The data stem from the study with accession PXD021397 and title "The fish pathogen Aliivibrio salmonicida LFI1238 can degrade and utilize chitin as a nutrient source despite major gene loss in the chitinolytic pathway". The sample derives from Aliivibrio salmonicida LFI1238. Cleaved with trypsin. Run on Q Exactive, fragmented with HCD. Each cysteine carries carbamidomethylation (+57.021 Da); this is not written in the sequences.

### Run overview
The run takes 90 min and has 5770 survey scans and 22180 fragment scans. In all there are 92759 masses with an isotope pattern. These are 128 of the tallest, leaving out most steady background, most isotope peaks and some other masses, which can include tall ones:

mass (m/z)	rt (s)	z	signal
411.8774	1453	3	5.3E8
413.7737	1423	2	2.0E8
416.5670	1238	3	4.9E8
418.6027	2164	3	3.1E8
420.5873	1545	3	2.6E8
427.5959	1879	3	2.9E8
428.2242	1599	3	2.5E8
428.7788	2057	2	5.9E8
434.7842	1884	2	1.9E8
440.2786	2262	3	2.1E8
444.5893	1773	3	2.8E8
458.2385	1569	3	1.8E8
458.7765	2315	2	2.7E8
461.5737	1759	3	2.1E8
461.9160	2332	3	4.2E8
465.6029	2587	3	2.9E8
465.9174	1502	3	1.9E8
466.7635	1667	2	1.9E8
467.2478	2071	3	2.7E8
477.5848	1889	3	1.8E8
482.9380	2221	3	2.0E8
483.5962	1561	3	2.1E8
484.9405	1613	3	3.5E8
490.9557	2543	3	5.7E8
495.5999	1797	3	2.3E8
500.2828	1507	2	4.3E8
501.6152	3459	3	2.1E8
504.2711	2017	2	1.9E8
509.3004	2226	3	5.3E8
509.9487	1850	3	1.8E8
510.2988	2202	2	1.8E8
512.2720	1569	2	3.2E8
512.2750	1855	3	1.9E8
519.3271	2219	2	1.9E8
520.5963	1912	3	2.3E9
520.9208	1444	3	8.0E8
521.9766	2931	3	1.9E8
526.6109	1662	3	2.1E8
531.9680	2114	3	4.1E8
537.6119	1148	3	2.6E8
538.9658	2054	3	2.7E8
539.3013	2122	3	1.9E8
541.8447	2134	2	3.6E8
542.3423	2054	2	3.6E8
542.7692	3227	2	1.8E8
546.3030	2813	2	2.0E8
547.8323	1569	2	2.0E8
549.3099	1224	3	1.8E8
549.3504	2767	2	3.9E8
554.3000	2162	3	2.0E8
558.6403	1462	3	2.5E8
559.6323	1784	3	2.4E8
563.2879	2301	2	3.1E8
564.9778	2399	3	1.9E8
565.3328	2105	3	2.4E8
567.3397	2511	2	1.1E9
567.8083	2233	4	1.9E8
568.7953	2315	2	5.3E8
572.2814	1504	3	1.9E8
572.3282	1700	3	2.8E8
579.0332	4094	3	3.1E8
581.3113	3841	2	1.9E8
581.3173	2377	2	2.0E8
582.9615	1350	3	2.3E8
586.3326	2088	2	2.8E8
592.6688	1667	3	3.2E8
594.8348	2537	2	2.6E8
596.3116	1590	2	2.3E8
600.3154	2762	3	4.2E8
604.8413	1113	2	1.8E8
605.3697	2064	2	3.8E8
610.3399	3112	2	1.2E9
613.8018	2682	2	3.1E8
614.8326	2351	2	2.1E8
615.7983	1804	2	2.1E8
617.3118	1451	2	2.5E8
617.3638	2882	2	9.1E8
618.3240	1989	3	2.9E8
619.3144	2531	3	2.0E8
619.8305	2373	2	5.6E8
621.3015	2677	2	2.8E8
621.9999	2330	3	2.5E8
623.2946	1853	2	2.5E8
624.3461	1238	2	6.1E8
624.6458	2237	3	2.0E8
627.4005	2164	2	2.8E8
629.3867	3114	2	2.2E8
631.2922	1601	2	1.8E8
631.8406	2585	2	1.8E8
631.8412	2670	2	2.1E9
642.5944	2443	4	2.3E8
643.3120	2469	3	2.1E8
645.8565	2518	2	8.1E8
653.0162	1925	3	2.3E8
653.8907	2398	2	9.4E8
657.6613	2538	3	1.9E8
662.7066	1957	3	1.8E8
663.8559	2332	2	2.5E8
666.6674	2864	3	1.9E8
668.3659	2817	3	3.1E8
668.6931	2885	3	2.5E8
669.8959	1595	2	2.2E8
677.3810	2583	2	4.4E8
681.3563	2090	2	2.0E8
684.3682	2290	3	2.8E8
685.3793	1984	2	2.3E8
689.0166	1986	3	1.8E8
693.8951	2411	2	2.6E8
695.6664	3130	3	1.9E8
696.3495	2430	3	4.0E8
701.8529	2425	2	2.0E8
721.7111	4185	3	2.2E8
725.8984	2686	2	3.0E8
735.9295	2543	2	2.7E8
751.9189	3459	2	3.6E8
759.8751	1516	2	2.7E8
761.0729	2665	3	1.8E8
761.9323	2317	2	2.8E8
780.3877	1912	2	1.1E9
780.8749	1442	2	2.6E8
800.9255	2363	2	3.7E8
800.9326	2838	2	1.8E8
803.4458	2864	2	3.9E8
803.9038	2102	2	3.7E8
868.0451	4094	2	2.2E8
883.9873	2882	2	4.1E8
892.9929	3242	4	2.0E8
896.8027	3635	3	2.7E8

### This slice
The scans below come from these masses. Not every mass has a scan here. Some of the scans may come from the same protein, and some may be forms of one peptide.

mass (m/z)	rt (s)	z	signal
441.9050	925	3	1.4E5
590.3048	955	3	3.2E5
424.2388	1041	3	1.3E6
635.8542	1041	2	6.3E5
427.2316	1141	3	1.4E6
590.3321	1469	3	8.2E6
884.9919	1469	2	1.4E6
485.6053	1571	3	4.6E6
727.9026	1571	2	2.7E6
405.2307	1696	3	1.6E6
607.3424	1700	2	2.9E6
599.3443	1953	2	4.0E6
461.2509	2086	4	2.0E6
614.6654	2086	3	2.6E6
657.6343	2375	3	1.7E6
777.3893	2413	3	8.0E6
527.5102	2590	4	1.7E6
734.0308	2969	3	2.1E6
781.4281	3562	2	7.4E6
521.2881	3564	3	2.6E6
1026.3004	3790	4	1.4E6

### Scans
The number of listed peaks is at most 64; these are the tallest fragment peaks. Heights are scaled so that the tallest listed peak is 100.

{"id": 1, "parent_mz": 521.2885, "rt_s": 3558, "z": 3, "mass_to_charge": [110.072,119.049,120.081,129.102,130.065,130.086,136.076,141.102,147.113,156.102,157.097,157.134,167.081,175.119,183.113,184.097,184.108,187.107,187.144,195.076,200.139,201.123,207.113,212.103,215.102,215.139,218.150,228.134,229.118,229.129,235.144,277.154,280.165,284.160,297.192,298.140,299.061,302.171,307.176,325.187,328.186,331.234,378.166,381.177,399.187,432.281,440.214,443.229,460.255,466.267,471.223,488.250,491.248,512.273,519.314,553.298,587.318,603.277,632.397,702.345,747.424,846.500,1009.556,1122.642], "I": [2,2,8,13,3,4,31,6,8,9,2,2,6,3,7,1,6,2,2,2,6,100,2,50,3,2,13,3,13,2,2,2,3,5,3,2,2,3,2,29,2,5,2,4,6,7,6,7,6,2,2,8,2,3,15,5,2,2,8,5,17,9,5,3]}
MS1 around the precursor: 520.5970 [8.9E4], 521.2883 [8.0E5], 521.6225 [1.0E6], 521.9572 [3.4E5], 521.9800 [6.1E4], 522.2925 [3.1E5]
Peptide: DIPNLYVDLSTIAK - confident
From: FAD:protein FMN transferase (VSAL_I0955, B6EIC9)
Peak assignments:
- y1, 147.113
- y2, 218.150
- y3, 331.234
- y4, 432.281
- y5, 519.314
- y6, 632.397
- y7, 747.424
- y8, 846.500
- y9, 1009.556
- y10, 1122.642
- b2, 229.118
- b4, 440.214
- b5, 553.298
- y1-H2O, 129.102
- y1-NH3, 130.086
- y2-H2O, 200.139
- a2, 201.123
- int. PN-CO, 184.108
- int. VD-CO, 187.107
- int. TI-CO, 187.144
- int. PN, 212.103
- int. VD, 215.102
- int. TI, 215.139
- int. NL, 228.134
- int. LY, 277.154
- int. LST-H2O, 284.160
- int. LST, 302.171
- int. IPN, 325.187
- int. VDL, 328.186
- int. YVD, 378.166
- int. PNLY, 488.250
- int. LYVD, 491.248
- int. PNLYV, 587.318
- int. PNLYVD, 702.345
- imm Y, 136.076

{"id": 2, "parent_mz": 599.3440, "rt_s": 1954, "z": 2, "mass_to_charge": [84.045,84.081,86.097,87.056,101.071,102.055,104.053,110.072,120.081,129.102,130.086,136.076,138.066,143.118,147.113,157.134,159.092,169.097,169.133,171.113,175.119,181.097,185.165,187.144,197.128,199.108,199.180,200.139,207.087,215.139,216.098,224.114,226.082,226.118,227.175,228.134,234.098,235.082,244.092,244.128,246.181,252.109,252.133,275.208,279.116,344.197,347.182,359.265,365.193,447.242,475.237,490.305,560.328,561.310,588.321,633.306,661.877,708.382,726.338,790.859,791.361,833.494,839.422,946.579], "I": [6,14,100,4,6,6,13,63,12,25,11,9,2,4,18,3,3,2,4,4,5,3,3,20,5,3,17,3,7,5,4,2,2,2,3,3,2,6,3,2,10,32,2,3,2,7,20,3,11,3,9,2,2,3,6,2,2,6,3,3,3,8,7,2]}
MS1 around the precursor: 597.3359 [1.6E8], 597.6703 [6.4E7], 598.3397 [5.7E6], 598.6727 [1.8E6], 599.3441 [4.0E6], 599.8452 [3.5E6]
Peptide: HNIPVFMIVK - confident
From: FAD:protein FMN transferase (VSAL_I0955, B6EIC9)
Peak assignments:
- y1, 147.113
- y2, 246.181
- y3, 359.265
- y4, 490.305
- y7, 833.494
- y8, 946.579
- b2, 252.109
- b3, 365.193
- b5, 561.310
- b6, 708.382
- b7, 839.422
- y1-H2O, 129.102
- y1-NH3, 130.086
- b2-H2O, 234.098
- b2-NH3, 235.082
- b3-H2O, 347.182
- a2, 224.114
- int. PV-CO, 169.133
- int. PV, 197.128
- int. NI-CO, 200.139
- int. NI, 228.134
- int. FM, 279.116
- int. PVF, 344.197
- int. PVFM, 475.237
- int. PVFMI, 588.321
- imm K-NH3, 84.081
- imm L/I, 86.097
- imm N, 87.056
- imm M, 104.053
- imm H, 110.072
- imm F, 120.081

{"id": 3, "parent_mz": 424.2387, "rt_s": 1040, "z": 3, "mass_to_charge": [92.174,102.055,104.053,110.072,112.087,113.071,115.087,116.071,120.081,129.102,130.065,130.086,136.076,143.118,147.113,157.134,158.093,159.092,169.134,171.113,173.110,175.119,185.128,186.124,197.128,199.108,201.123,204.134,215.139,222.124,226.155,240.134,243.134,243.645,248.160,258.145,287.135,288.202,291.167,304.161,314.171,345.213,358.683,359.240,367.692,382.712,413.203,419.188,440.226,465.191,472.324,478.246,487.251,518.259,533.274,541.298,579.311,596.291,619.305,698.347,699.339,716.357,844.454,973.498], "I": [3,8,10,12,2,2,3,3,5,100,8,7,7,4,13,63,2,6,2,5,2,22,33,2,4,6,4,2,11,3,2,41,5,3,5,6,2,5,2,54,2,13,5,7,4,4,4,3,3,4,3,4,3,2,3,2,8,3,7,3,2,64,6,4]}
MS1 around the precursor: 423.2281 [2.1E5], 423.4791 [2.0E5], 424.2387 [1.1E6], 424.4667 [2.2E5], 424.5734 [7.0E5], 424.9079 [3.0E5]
Peptide: IAIEKPTVDER - confident
From: FAD:protein FMN transferase (VSAL_I0955, B6EIC9)
Peak assignments:
- y1, 175.119
- y2, 304.161
- y3, 419.188
- y4, 518.259
- y5, 619.305
- y6, 716.357
- y6^2, 358.683
- y7, 844.454
- y8, 973.498
- y8^2, 487.251
- y10^2, 579.311
- b2, 185.128
- y1-NH3, 158.093
- y2-NH3, 287.135
- y6-H2O, 698.347
- y8-H2O^2, 478.246
- a2, 157.134
- int. PT-CO, 171.113
- int. PT, 199.108
- int. TV, 201.123
- int. IE-CO, 215.139
- int. KP, 226.155
- int. EK-H2O, 240.134
- int. IE, 243.134
- int. EK, 258.145
- int. AIE, 314.171
- int. PTVD, 413.203
- imm E, 102.055
- imm R-NH3, 112.087

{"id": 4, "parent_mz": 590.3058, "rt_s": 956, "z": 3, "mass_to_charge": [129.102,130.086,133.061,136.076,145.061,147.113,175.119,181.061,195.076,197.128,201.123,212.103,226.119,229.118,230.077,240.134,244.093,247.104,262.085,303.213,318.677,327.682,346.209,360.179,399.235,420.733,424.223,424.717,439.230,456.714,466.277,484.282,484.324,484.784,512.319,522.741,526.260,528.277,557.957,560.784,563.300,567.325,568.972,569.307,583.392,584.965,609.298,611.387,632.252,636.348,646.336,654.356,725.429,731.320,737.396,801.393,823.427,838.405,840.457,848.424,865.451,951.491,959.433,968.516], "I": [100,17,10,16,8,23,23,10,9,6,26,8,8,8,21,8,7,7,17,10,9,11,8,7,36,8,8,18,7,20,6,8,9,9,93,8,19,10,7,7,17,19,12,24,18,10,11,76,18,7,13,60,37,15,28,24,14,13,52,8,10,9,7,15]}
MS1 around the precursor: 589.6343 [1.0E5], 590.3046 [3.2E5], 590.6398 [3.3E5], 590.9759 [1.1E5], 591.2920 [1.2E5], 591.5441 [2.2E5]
Peptide: RLELVNDQM[Oxidation]STYRK - confident
From: FAD:protein FMN transferase (VSAL_I0955, B6EIC9)
Peak assignments:
- y1, 147.113
- y2, 303.213
- y3, 466.277
- y4, 567.325
- y5, 654.356
- y5^2, 327.682
- y6, 801.393
- y8^2, 522.741
- b3, 399.235
- b4, 512.319
- b5, 611.387
- b6, 725.429
- b7, 840.457
- b7^2, 420.733
- b8, 968.516
- y1-H2O, 129.102
- y1-NH3, 130.086
- y5-H2O, 636.348
- y5-H2O^2, 318.677
- y6-CH4SO, 737.396
- y7-CH4SO, 865.451
- y7-NH3^2, 456.714
- b7-NH3, 823.427
- b8-NH3, 951.491
- a4, 484.324
- a5, 583.392
- p-CH4SO^3, 568.972
- int. ND, 230.077
- int. DQ, 244.093
- imm Y, 136.076
- p-CH4SO^3+i, 569.307

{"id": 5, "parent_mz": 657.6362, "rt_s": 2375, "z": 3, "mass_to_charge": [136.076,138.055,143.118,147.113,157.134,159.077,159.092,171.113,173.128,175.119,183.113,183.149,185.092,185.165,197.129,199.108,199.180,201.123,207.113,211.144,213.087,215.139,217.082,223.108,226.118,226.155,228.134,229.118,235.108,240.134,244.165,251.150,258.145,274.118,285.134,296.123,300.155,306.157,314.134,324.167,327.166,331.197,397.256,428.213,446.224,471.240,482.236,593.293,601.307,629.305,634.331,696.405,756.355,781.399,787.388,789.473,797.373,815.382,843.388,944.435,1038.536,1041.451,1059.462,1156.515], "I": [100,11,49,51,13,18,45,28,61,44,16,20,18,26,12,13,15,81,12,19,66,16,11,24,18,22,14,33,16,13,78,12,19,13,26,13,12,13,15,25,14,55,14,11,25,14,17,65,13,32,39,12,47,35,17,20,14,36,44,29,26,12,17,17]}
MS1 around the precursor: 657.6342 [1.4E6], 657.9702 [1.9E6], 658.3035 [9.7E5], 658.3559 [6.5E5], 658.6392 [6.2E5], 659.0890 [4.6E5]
Peptide: GTSVHFWPDTSYFDSPK - confident
From: DNA topoisomerase 4 subunit B (parE, B6ELZ1)
Peak assignments:
- y1, 147.113
- y2, 244.165
- y3, 331.197
- y4, 446.224
- y5, 593.293
- y6, 756.355
- y7, 843.388
- y8, 944.435
- y9, 1059.462
- y10, 1156.515
- b2, 159.077
- b5, 482.236
- b6, 629.305
- b7, 815.382
- y2-H2O, 226.155
- y4-H2O, 428.213
- y9-H2O, 1041.451
- b4-H2O, 327.166
- b7-H2O, 797.373
- a6, 601.307
- a7, 787.388
- int. SP, 185.092
- int. PD, 213.087
- int. DT, 217.082
- int. HF, 285.134
- int. PDT-H2O, 296.123
- int. SVH-H2O, 306.157
- int. PDT, 314.134
- int. SVH, 324.167
- imm Y, 136.076
- imm W, 159.092

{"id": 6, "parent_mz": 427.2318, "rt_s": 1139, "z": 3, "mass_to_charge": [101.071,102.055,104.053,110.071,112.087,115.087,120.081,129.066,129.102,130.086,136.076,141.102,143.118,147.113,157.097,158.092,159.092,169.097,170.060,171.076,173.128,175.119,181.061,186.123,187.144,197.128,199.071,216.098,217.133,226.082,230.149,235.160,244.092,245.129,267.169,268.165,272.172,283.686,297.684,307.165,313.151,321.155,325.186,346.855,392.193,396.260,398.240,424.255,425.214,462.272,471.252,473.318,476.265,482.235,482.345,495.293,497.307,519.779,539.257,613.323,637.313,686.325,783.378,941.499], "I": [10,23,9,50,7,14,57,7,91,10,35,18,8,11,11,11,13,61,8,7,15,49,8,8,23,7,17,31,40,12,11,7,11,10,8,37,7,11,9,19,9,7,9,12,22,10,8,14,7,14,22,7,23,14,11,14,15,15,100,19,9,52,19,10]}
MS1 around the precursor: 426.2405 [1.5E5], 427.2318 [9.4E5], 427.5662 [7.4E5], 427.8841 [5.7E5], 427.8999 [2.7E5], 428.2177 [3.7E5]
Peptide: TKPAVPFGGSYR - confident
From: Glucose-1-phosphate adenylyltransferase (glgC, B6EQL6)
Peak assignments:
- y1, 175.119
- y3, 425.214
- y4, 482.235
- y5, 539.257
- y6, 686.325
- y7, 783.378
- y7^2, 392.193
- b2, 230.149
- b4, 398.240
- b5, 497.307
- b6^2, 297.684
- y1-NH3, 158.092
- y2-NH3, 321.155
- int. PAV, 268.165
- int. KPAV, 396.260
- imm R-NH3, 112.087
- imm F, 120.081
- imm Y, 136.076

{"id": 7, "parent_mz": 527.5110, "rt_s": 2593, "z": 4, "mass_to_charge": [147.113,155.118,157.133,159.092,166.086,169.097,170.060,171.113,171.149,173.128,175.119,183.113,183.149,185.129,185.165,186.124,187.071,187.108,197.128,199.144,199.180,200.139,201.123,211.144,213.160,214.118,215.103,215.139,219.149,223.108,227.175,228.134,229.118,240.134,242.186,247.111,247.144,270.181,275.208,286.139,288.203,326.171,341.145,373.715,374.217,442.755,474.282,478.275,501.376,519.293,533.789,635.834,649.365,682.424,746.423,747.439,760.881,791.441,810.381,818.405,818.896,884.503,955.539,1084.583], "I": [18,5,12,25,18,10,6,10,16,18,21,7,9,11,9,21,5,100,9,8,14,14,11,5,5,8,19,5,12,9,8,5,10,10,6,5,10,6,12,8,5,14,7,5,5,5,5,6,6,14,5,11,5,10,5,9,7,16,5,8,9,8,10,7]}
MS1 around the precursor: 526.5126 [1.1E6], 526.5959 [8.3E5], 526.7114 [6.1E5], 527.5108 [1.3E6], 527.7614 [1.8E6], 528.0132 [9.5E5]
Peptide: DVGSIDSYWEAHMDLLKK - confident
From: Glucose-1-phosphate adenylyltransferase (glgC, B6EQL6)
Peak assignments:
- y1, 147.113
- y2, 275.208
- y4, 501.376
- y6, 747.439
- y7, 884.503
- y7^2, 442.755
- y8, 955.539
- y8^2, 478.275
- y9, 1084.583
- y10^2, 635.834
- y12^2, 760.881
- b2, 215.103
- y9-H2O^2, 533.789
- b4-H2O, 341.145
- a2, 187.108
- imm W, 159.092

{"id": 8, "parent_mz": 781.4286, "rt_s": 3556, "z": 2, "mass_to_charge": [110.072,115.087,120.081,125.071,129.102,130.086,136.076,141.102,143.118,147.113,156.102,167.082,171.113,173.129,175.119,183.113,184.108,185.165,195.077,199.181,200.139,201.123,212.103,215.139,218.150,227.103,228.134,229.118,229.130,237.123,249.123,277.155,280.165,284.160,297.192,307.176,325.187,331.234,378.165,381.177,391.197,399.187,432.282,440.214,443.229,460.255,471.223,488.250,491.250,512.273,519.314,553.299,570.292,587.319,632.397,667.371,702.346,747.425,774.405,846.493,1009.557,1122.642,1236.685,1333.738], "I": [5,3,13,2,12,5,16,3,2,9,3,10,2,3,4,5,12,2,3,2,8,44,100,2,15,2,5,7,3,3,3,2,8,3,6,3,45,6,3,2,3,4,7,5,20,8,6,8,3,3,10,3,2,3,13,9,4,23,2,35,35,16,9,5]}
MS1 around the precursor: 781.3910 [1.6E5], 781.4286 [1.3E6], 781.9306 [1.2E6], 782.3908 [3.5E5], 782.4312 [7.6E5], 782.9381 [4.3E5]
The same neutral mass as scan 1, in a different charge state and at about the same time. Shared peaks include that scan's y3, y4, y5, y6, y7, y8, y9 and y10.
Peptide: DIPNLYVDLSTIAK - confident
From: FAD:protein FMN transferase (VSAL_I0955, B6EIC9)
Peak assignments:
- y1, 147.113
- y2, 218.150
- y3, 331.234
- y4, 432.282
- y5, 519.314
- y6, 632.397
- y7, 747.425
- y8, 846.493
- y9, 1009.557
- y10, 1122.642
- y11, 1236.685
- y12, 1333.738
- y12^2, 667.371
- b2, 229.118
- b4, 440.214
- b5, 553.299
- y1-H2O, 129.102
- y1-NH3, 130.086
- y2-H2O, 200.139
- a2, 201.123
- int. PN-CO, 184.108
- int. PN, 212.103
- int. TI, 215.139
- int. NL, 228.134
- int. LY, 277.155
- int. IPN, 325.187
- int. YVD, 378.165
- int. NLY, 391.197
- int. PNLY, 488.250
- int. LYVD, 491.250
- int. PNLYV, 587.319
- int. PNLYVD, 702.346
- imm Y, 136.076

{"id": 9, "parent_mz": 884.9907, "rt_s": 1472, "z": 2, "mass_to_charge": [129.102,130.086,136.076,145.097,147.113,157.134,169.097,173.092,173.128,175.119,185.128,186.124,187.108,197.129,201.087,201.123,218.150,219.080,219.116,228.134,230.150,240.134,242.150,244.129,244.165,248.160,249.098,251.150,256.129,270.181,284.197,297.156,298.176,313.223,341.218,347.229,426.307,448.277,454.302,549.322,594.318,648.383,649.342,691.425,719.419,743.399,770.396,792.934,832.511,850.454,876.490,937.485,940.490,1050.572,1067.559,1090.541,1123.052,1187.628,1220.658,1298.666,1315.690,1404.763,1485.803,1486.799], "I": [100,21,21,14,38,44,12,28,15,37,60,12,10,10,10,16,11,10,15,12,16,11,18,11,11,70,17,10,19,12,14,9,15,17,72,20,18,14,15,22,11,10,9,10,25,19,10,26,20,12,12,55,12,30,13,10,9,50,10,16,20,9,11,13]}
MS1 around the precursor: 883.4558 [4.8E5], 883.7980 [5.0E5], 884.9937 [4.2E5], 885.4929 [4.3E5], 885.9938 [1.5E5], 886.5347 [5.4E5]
Peptide: AIVGIQHLSATETTVTK - confident
From: FAD:protein FMN transferase (VSAL_I0955, B6EIC9)
Peak assignments:
- y1, 147.113
- y2, 248.160
- y3, 347.229
- y4, 448.277
- y5, 549.322
- y8, 850.454
- y9, 937.485
- y10, 1050.572
- y11, 1187.628
- y11^2, 594.318
- y12, 1315.690
- y14, 1485.803
- y14^2, 743.399
- y15^2, 792.934
- b2, 185.128
- b3, 284.197
- b4, 341.218
- b5, 454.302
- b7, 719.419
- b8, 832.511
- b12, 1220.658
- y1-H2O, 129.102
- y1-NH3, 130.086
- y2-H2O, 230.150
- y12-NH3, 1298.666
- y12-H2O^2, 649.342
- a2, 157.134
- a4, 313.223
- a5, 426.307
- a7, 691.425
- int. AT-CO, 145.097
- int. AT, 173.092
- int. LS-CO, 173.128
- int. LS, 201.123
- int. IQ, 242.150
- int. HL, 251.150
- int. IVG, 270.181
- y14+i, 1486.799

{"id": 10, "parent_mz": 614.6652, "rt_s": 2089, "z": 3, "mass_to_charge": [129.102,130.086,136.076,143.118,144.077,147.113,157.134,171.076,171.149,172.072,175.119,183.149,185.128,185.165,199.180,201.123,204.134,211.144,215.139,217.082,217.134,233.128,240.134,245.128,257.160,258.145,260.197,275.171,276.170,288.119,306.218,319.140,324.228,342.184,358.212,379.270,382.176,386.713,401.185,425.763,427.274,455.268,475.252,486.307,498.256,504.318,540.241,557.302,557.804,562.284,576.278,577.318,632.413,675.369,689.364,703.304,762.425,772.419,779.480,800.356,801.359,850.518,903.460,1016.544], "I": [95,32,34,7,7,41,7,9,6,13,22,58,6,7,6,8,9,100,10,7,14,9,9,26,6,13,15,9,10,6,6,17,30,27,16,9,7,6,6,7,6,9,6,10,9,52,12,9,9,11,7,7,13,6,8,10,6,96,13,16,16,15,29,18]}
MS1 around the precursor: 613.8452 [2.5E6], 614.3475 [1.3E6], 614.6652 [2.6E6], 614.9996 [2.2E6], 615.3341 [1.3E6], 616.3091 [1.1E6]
Peptide: NGFKELSSEAFKPFLK - confident
From: FAD:protein FMN transferase (VSAL_I0955, B6EIC9)
Peak assignments:
- y1, 147.113
- y2, 260.197
- y3^2, 204.134
- y4, 504.318
- y5, 632.413
- y6, 779.480
- y7, 850.518
- y7^2, 425.763
- y10^2, 577.318
- y13^2, 762.425
- b2, 172.072
- b3, 319.140
- b5, 576.278
- b6, 689.364
- y1-H2O, 129.102
- y1-NH3, 130.086
- y4-H2O, 486.307
- a2, 144.077
- int. SEA, 288.119
- int. PFL, 358.212

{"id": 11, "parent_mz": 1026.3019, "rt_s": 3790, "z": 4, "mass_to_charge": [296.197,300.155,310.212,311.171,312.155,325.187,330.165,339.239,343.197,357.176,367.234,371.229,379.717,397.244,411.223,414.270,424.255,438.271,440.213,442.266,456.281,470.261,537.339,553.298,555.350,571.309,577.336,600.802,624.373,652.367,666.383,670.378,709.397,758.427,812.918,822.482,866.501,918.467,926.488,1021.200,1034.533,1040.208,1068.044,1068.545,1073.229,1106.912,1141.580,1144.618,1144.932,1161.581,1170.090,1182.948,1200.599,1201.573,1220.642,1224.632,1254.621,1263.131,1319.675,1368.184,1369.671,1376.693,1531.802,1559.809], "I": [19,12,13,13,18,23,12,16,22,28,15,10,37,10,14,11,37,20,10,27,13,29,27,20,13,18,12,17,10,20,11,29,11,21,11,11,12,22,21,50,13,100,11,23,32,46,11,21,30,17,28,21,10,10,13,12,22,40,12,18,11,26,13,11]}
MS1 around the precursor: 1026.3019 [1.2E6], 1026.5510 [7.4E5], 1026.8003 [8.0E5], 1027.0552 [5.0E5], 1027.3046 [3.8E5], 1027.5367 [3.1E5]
Peptide: VTLGALDITVGPLVNIWGFGPEARPEVVPTEDELNARR with an M+1 precursor - probable
From: FAD:protein FMN transferase (VSAL_I0955, B6EIC9)
Peak assignments:
- y6, 758.427
- y6^2, 379.717
- y10, 1200.599
- y10^2, 600.802
- y14^2, 812.918
- y16^2, 926.488
- y19^2, 1068.044
- y20^2, 1141.580
- y21^2, 1170.090
- y22^2, 1263.131
- y23^2, 1319.675
- y24^2, 1376.693
- y27^3, 1021.200
- y28^2, 1559.809
- y28^3, 1040.208
- y29^3, 1073.229
- y30^3, 1106.912
- y31^3, 1144.618
- y32^3, 1182.948
- y33^3, 1220.642
- b4, 371.229
- b5, 442.266
- b6, 555.350
- b7, 670.378
- y21-NH3^2, 1161.581
- y22-NH3^2, 1254.621
- y24-NH3^2, 1368.184
- b3-H2O, 296.197
- b5-H2O, 424.255
- b6-H2O, 537.339
- b7-H2O, 652.367
- b9-H2O, 866.501
- a5, 414.270
- int. ALD, 300.155
- int. PLV, 310.212
- int. DIT-H2O, 312.155
- int. DIT, 330.165
- int. TLGA, 343.197
- int. ELN, 357.176
- int. VGPL, 367.234
- int. VVPT, 397.244
- y19^2+i, 1068.545

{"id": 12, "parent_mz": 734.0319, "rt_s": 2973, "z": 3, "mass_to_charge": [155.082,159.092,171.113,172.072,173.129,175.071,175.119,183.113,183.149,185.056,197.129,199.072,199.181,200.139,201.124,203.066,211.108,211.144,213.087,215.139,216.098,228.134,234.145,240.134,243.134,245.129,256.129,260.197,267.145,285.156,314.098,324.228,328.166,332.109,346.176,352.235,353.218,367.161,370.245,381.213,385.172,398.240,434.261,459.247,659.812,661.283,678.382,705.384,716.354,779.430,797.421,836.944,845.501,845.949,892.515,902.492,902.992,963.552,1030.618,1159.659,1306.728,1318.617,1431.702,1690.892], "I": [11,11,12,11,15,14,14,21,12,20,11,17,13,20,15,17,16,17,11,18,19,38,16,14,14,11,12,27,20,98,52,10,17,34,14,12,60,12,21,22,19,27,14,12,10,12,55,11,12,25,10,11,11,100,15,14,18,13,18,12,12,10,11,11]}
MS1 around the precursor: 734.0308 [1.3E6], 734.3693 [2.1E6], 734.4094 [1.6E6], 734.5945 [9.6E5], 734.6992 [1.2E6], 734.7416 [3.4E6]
Peptide: DSELSQFNQSTALTPFTVSK - probable
From: FAD:protein FMN transferase (VSAL_I0955, B6EIC9)
Peak assignments:
- y2, 234.145
- y4, 434.261
- y6, 678.382
- y7, 779.430
- y8, 892.515
- y9, 963.552
- b2, 203.066
- b3, 332.109
- y7-H2O^2, 381.213
- b2-H2O, 185.056
- b3-H2O, 314.098
- a2, 175.071
- int. TPF-H2O, 328.166
- int. TPF, 346.176

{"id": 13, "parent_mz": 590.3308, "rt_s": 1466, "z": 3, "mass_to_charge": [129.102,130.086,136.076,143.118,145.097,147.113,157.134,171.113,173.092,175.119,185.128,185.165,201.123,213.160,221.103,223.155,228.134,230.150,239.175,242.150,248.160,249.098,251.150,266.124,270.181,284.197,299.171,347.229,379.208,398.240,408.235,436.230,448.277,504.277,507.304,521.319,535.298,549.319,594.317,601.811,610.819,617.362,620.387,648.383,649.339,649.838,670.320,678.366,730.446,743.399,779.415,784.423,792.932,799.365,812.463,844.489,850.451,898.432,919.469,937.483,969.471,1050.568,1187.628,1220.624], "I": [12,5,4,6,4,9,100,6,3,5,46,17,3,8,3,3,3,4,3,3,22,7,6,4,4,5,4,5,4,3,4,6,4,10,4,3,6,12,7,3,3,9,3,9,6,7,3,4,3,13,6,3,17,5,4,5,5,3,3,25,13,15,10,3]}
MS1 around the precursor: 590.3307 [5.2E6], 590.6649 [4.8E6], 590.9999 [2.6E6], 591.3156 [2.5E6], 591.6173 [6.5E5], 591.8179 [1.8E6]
Same neutral mass as scan 9, in a different charge state and at about the same time. The peaks in common include that scan's y5, y8, y9, y10, y11, y11^2, y14^2 and y15^2.
Peptide: AIVGIQHLSATETTVTK - confident
From: FAD:protein FMN transferase (VSAL_I0955, B6EIC9)
Peak assignments:
- y1, 147.113
- y2, 248.160
- y3, 347.229
- y4, 448.277
- y5, 549.319
- y6, 678.366
- y7, 779.415
- y8, 850.451
- y9, 937.483
- y10, 1050.568
- y11, 1187.628
- y11^2, 594.317
- y14^2, 743.399
- y15^2, 792.932
- b2, 185.128
- b3, 284.197
- y1-H2O, 129.102
- y1-NH3, 130.086
- y2-H2O, 230.150
- y9-H2O, 919.469
- y12-H2O^2, 649.339
- y12-NH3^2, 649.838
- y15-NH3^2, 784.423
- a2, 157.134
- int. GI-CO, 143.118
- int. AT-CO, 145.097
- int. GI, 171.113
- int. AT, 173.092
- int. IV-CO, 185.165
- int. LS, 201.123
- int. IV, 213.160
- int. HL-CO, 223.155
- int. IQ, 242.150
- int. HL, 251.150
- int. QH, 266.124
- int. IVG, 270.181
- int. GIQ, 299.171
- int. IQH, 379.208
- int. VGIQ, 398.240
- int. GIQH, 436.230

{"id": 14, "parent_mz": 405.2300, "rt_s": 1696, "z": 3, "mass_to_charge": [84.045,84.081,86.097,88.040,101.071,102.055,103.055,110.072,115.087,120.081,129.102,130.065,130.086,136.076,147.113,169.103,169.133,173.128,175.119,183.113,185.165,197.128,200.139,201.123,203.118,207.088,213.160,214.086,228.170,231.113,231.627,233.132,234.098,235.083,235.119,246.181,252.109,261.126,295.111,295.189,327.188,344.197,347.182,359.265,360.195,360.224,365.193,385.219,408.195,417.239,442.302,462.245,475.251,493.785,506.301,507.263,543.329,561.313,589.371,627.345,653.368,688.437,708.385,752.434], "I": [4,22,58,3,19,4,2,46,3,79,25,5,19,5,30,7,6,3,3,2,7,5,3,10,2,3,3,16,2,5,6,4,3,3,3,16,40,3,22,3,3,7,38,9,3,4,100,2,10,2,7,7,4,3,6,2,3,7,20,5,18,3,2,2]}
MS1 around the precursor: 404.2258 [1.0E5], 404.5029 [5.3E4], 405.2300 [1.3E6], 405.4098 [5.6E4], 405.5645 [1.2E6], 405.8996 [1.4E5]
Against scan 2, the neutral mass is about 15.99 Da heavier. The peaks in common include scan 2's b2, b3, b5, b6, y1, y2 and y3. Shifted by that mass: that scan's y4 to 506.301.
Peptide: HNIPVFM[Oxidation]IVK - confident
From: FAD:protein FMN transferase (VSAL_I0955, B6EIC9)
Peak assignments:
- y1, 147.113
- y2, 246.181
- y3, 359.265
- y4, 506.301
- y5, 653.368
- y5^2, 327.188
- y6, 752.434
- b2, 252.109
- b3, 365.193
- b4, 462.245
- b4^2, 231.627
- b5, 561.313
- b6, 708.385
- y1-H2O, 129.102
- y1-NH3, 130.086
- y2-H2O, 228.170
- y4-CH4SO, 442.302
- y5-CH4SO, 589.371
- y5-CH4SO^2, 295.189
- y6-CH4SO, 688.437
- b2-H2O, 234.098
- b2-NH3, 235.083
- b3-H2O, 347.182
- int. PV-CO, 169.133
- int. IV-CO, 185.165
- int. PV, 197.128
- int. IV, 213.160
- int. M[Oxidation]I-CO, 233.132
- int. M[Oxidation]I, 261.126
- int. FM[Oxidation], 295.111
- int. PVF, 344.197
- int. M[Oxidation]IV, 360.195
- int. FM[Oxidation]I, 408.195
- int. VFM[Oxidation]I, 507.263
- imm K-NH3, 84.081
- imm L/I, 86.097
- imm H, 110.072
- imm F, 120.081

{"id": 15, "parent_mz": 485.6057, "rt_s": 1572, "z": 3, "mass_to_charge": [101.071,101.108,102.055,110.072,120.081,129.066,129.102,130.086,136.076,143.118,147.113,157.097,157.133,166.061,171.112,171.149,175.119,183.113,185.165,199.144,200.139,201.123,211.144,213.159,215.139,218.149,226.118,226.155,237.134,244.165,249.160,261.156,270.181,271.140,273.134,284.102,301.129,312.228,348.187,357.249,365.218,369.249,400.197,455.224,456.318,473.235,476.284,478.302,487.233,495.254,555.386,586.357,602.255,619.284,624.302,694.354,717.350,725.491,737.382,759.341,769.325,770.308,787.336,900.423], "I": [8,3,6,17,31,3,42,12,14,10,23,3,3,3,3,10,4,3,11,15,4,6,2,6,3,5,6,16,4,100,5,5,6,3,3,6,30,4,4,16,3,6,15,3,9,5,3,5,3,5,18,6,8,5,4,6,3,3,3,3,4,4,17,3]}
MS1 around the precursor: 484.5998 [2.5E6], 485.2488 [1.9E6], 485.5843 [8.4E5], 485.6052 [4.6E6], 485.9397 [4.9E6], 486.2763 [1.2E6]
Peptide: YHVSDQGIVVIPK - confident
From: Glucose-1-phosphate adenylyltransferase (glgC, B6EQL6)
Peak assignments:
- y1, 147.113
- y2, 244.165
- y3, 357.249
- y4, 456.318
- y5, 555.386
- y7, 725.491
- b2, 301.129
- b3, 400.197
- b4, 487.233
- b5, 602.255
- b7, 787.336
- b8, 900.423
- y1-H2O, 129.102
- y1-NH3, 130.086
- y2-H2O, 226.155
- b7-H2O, 769.325
- b7-NH3, 770.308
- a2, 273.134
- a7, 759.341
- int. GI-CO, 143.118
- int. GI, 171.112
- int. VV-CO, 171.149
- int. IV-CO, 185.165
- int. VV, 199.144
- int. IP, 211.144
- int. IV, 213.159
- int. HV, 237.134
- int. GIV, 270.181
- int. IVV, 312.228
- int. GIVV, 369.249
- imm Q, 101.071
- imm K, 101.108
- imm H, 110.072
- imm Y, 136.076

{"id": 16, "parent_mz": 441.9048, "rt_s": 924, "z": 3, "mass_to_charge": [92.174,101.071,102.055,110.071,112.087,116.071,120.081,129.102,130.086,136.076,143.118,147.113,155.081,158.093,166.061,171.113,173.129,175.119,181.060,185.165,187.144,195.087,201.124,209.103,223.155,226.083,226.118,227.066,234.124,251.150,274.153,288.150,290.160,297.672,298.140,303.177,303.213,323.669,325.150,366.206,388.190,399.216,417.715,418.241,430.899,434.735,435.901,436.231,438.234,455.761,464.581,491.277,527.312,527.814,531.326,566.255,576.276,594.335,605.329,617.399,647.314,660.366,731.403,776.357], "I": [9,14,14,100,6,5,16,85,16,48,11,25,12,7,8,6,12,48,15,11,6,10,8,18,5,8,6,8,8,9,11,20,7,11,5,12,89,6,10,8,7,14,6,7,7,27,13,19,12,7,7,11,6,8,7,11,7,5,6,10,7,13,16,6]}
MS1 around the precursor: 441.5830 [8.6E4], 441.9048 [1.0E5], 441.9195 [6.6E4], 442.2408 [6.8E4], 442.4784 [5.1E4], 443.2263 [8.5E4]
Peptide: QDVIHAEIDKR - confident
From: FAD:protein FMN transferase (VSAL_I0955, B6EIC9)
Peak assignments:
- y1, 175.119
- y2, 303.213
- y3, 418.241
- y4, 531.326
- y5, 660.366
- y6, 731.403
- y6^2, 366.206
- y7^2, 434.735
- y8^2, 491.277
- y10^3, 399.216
- y1-NH3, 158.093
- b2-H2O, 226.083
- b2-NH3, 227.066
- b3-H2O, 325.150
- b4-H2O, 438.234
- b5-NH3, 576.276
- b5-H2O^2, 288.150
- b6-NH3, 647.314
- b6-H2O^2, 323.669
- b7-NH3, 776.357
- b7-H2O^2, 388.190
- a1, 101.071
- p-H2O^3, 435.901
- p-NH3^3, 436.231
- int. HA, 209.103
- int. IH-CO, 223.155
- int. IH, 251.150
- imm E, 102.055
- imm H, 110.071
- imm R-NH3, 112.087

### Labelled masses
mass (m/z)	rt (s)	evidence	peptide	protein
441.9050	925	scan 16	QDVIHAEIDKR	FAD:protein FMN transferase (B6EIC9)
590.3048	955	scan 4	RLELVNDQM[Oxidation]STYRK	FAD:protein FMN transferase (B6EIC9)
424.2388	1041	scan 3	IAIEKPTVDER	FAD:protein FMN transferase (B6EIC9)
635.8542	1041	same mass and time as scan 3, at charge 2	IAIEKPTVDER	FAD:protein FMN transferase (B6EIC9)
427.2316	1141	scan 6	TKPAVPFGGSYR	glgC
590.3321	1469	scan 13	AIVGIQHLSATETTVTK	FAD:protein FMN transferase (B6EIC9)
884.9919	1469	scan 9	AIVGIQHLSATETTVTK	FAD:protein FMN transferase (B6EIC9)
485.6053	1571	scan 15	YHVSDQGIVVIPK	glgC
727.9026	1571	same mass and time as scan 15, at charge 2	YHVSDQGIVVIPK	glgC
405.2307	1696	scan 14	HNIPVFM[Oxidation]IVK	FAD:protein FMN transferase (B6EIC9)
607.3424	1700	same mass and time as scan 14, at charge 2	HNIPVFM[Oxidation]IVK	FAD:protein FMN transferase (B6EIC9)
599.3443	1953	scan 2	HNIPVFMIVK	FAD:protein FMN transferase (B6EIC9)
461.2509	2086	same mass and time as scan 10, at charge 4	NGFKELSSEAFKPFLK	FAD:protein FMN transferase (B6EIC9)
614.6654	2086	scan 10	NGFKELSSEAFKPFLK	FAD:protein FMN transferase (B6EIC9)
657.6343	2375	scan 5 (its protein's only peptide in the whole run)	GTSVHFWPDTSYFDSPK	parE (rests on one peptide)
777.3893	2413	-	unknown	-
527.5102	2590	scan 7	DVGSIDSYWEAHMDLLKK	glgC
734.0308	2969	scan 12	DSELSQFNQSTALTPFTVSK	FAD:protein FMN transferase (B6EIC9)
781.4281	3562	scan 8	DIPNLYVDLSTIAK	FAD:protein FMN transferase (B6EIC9)
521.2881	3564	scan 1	DIPNLYVDLSTIAK	FAD:protein FMN transferase (B6EIC9)
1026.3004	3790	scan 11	VTLGALDITVGPLVNIWGFGPEARPEVVPTEDELNARR with an M+1 precursor	FAD:protein FMN transferase (B6EIC9)

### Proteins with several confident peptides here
- Scans 1, 2, 3, 4, 8, 9, 10, 11, 12, 13, 14 and 16: 9 peptides of FAD:protein FMN transferase (VSAL_I0955, B6EIC9). These scans cover residues 60-103, 118-186, 227-237, 318-327 and 330-345 of its 345 residues.
- Scans 6, 7 and 15: 3 peptides of Glucose-1-phosphate adenylyltransferase (glgC, B6EQL6). These scans cover residues 38-49, 270-287 and 400-412 of its 418 residues.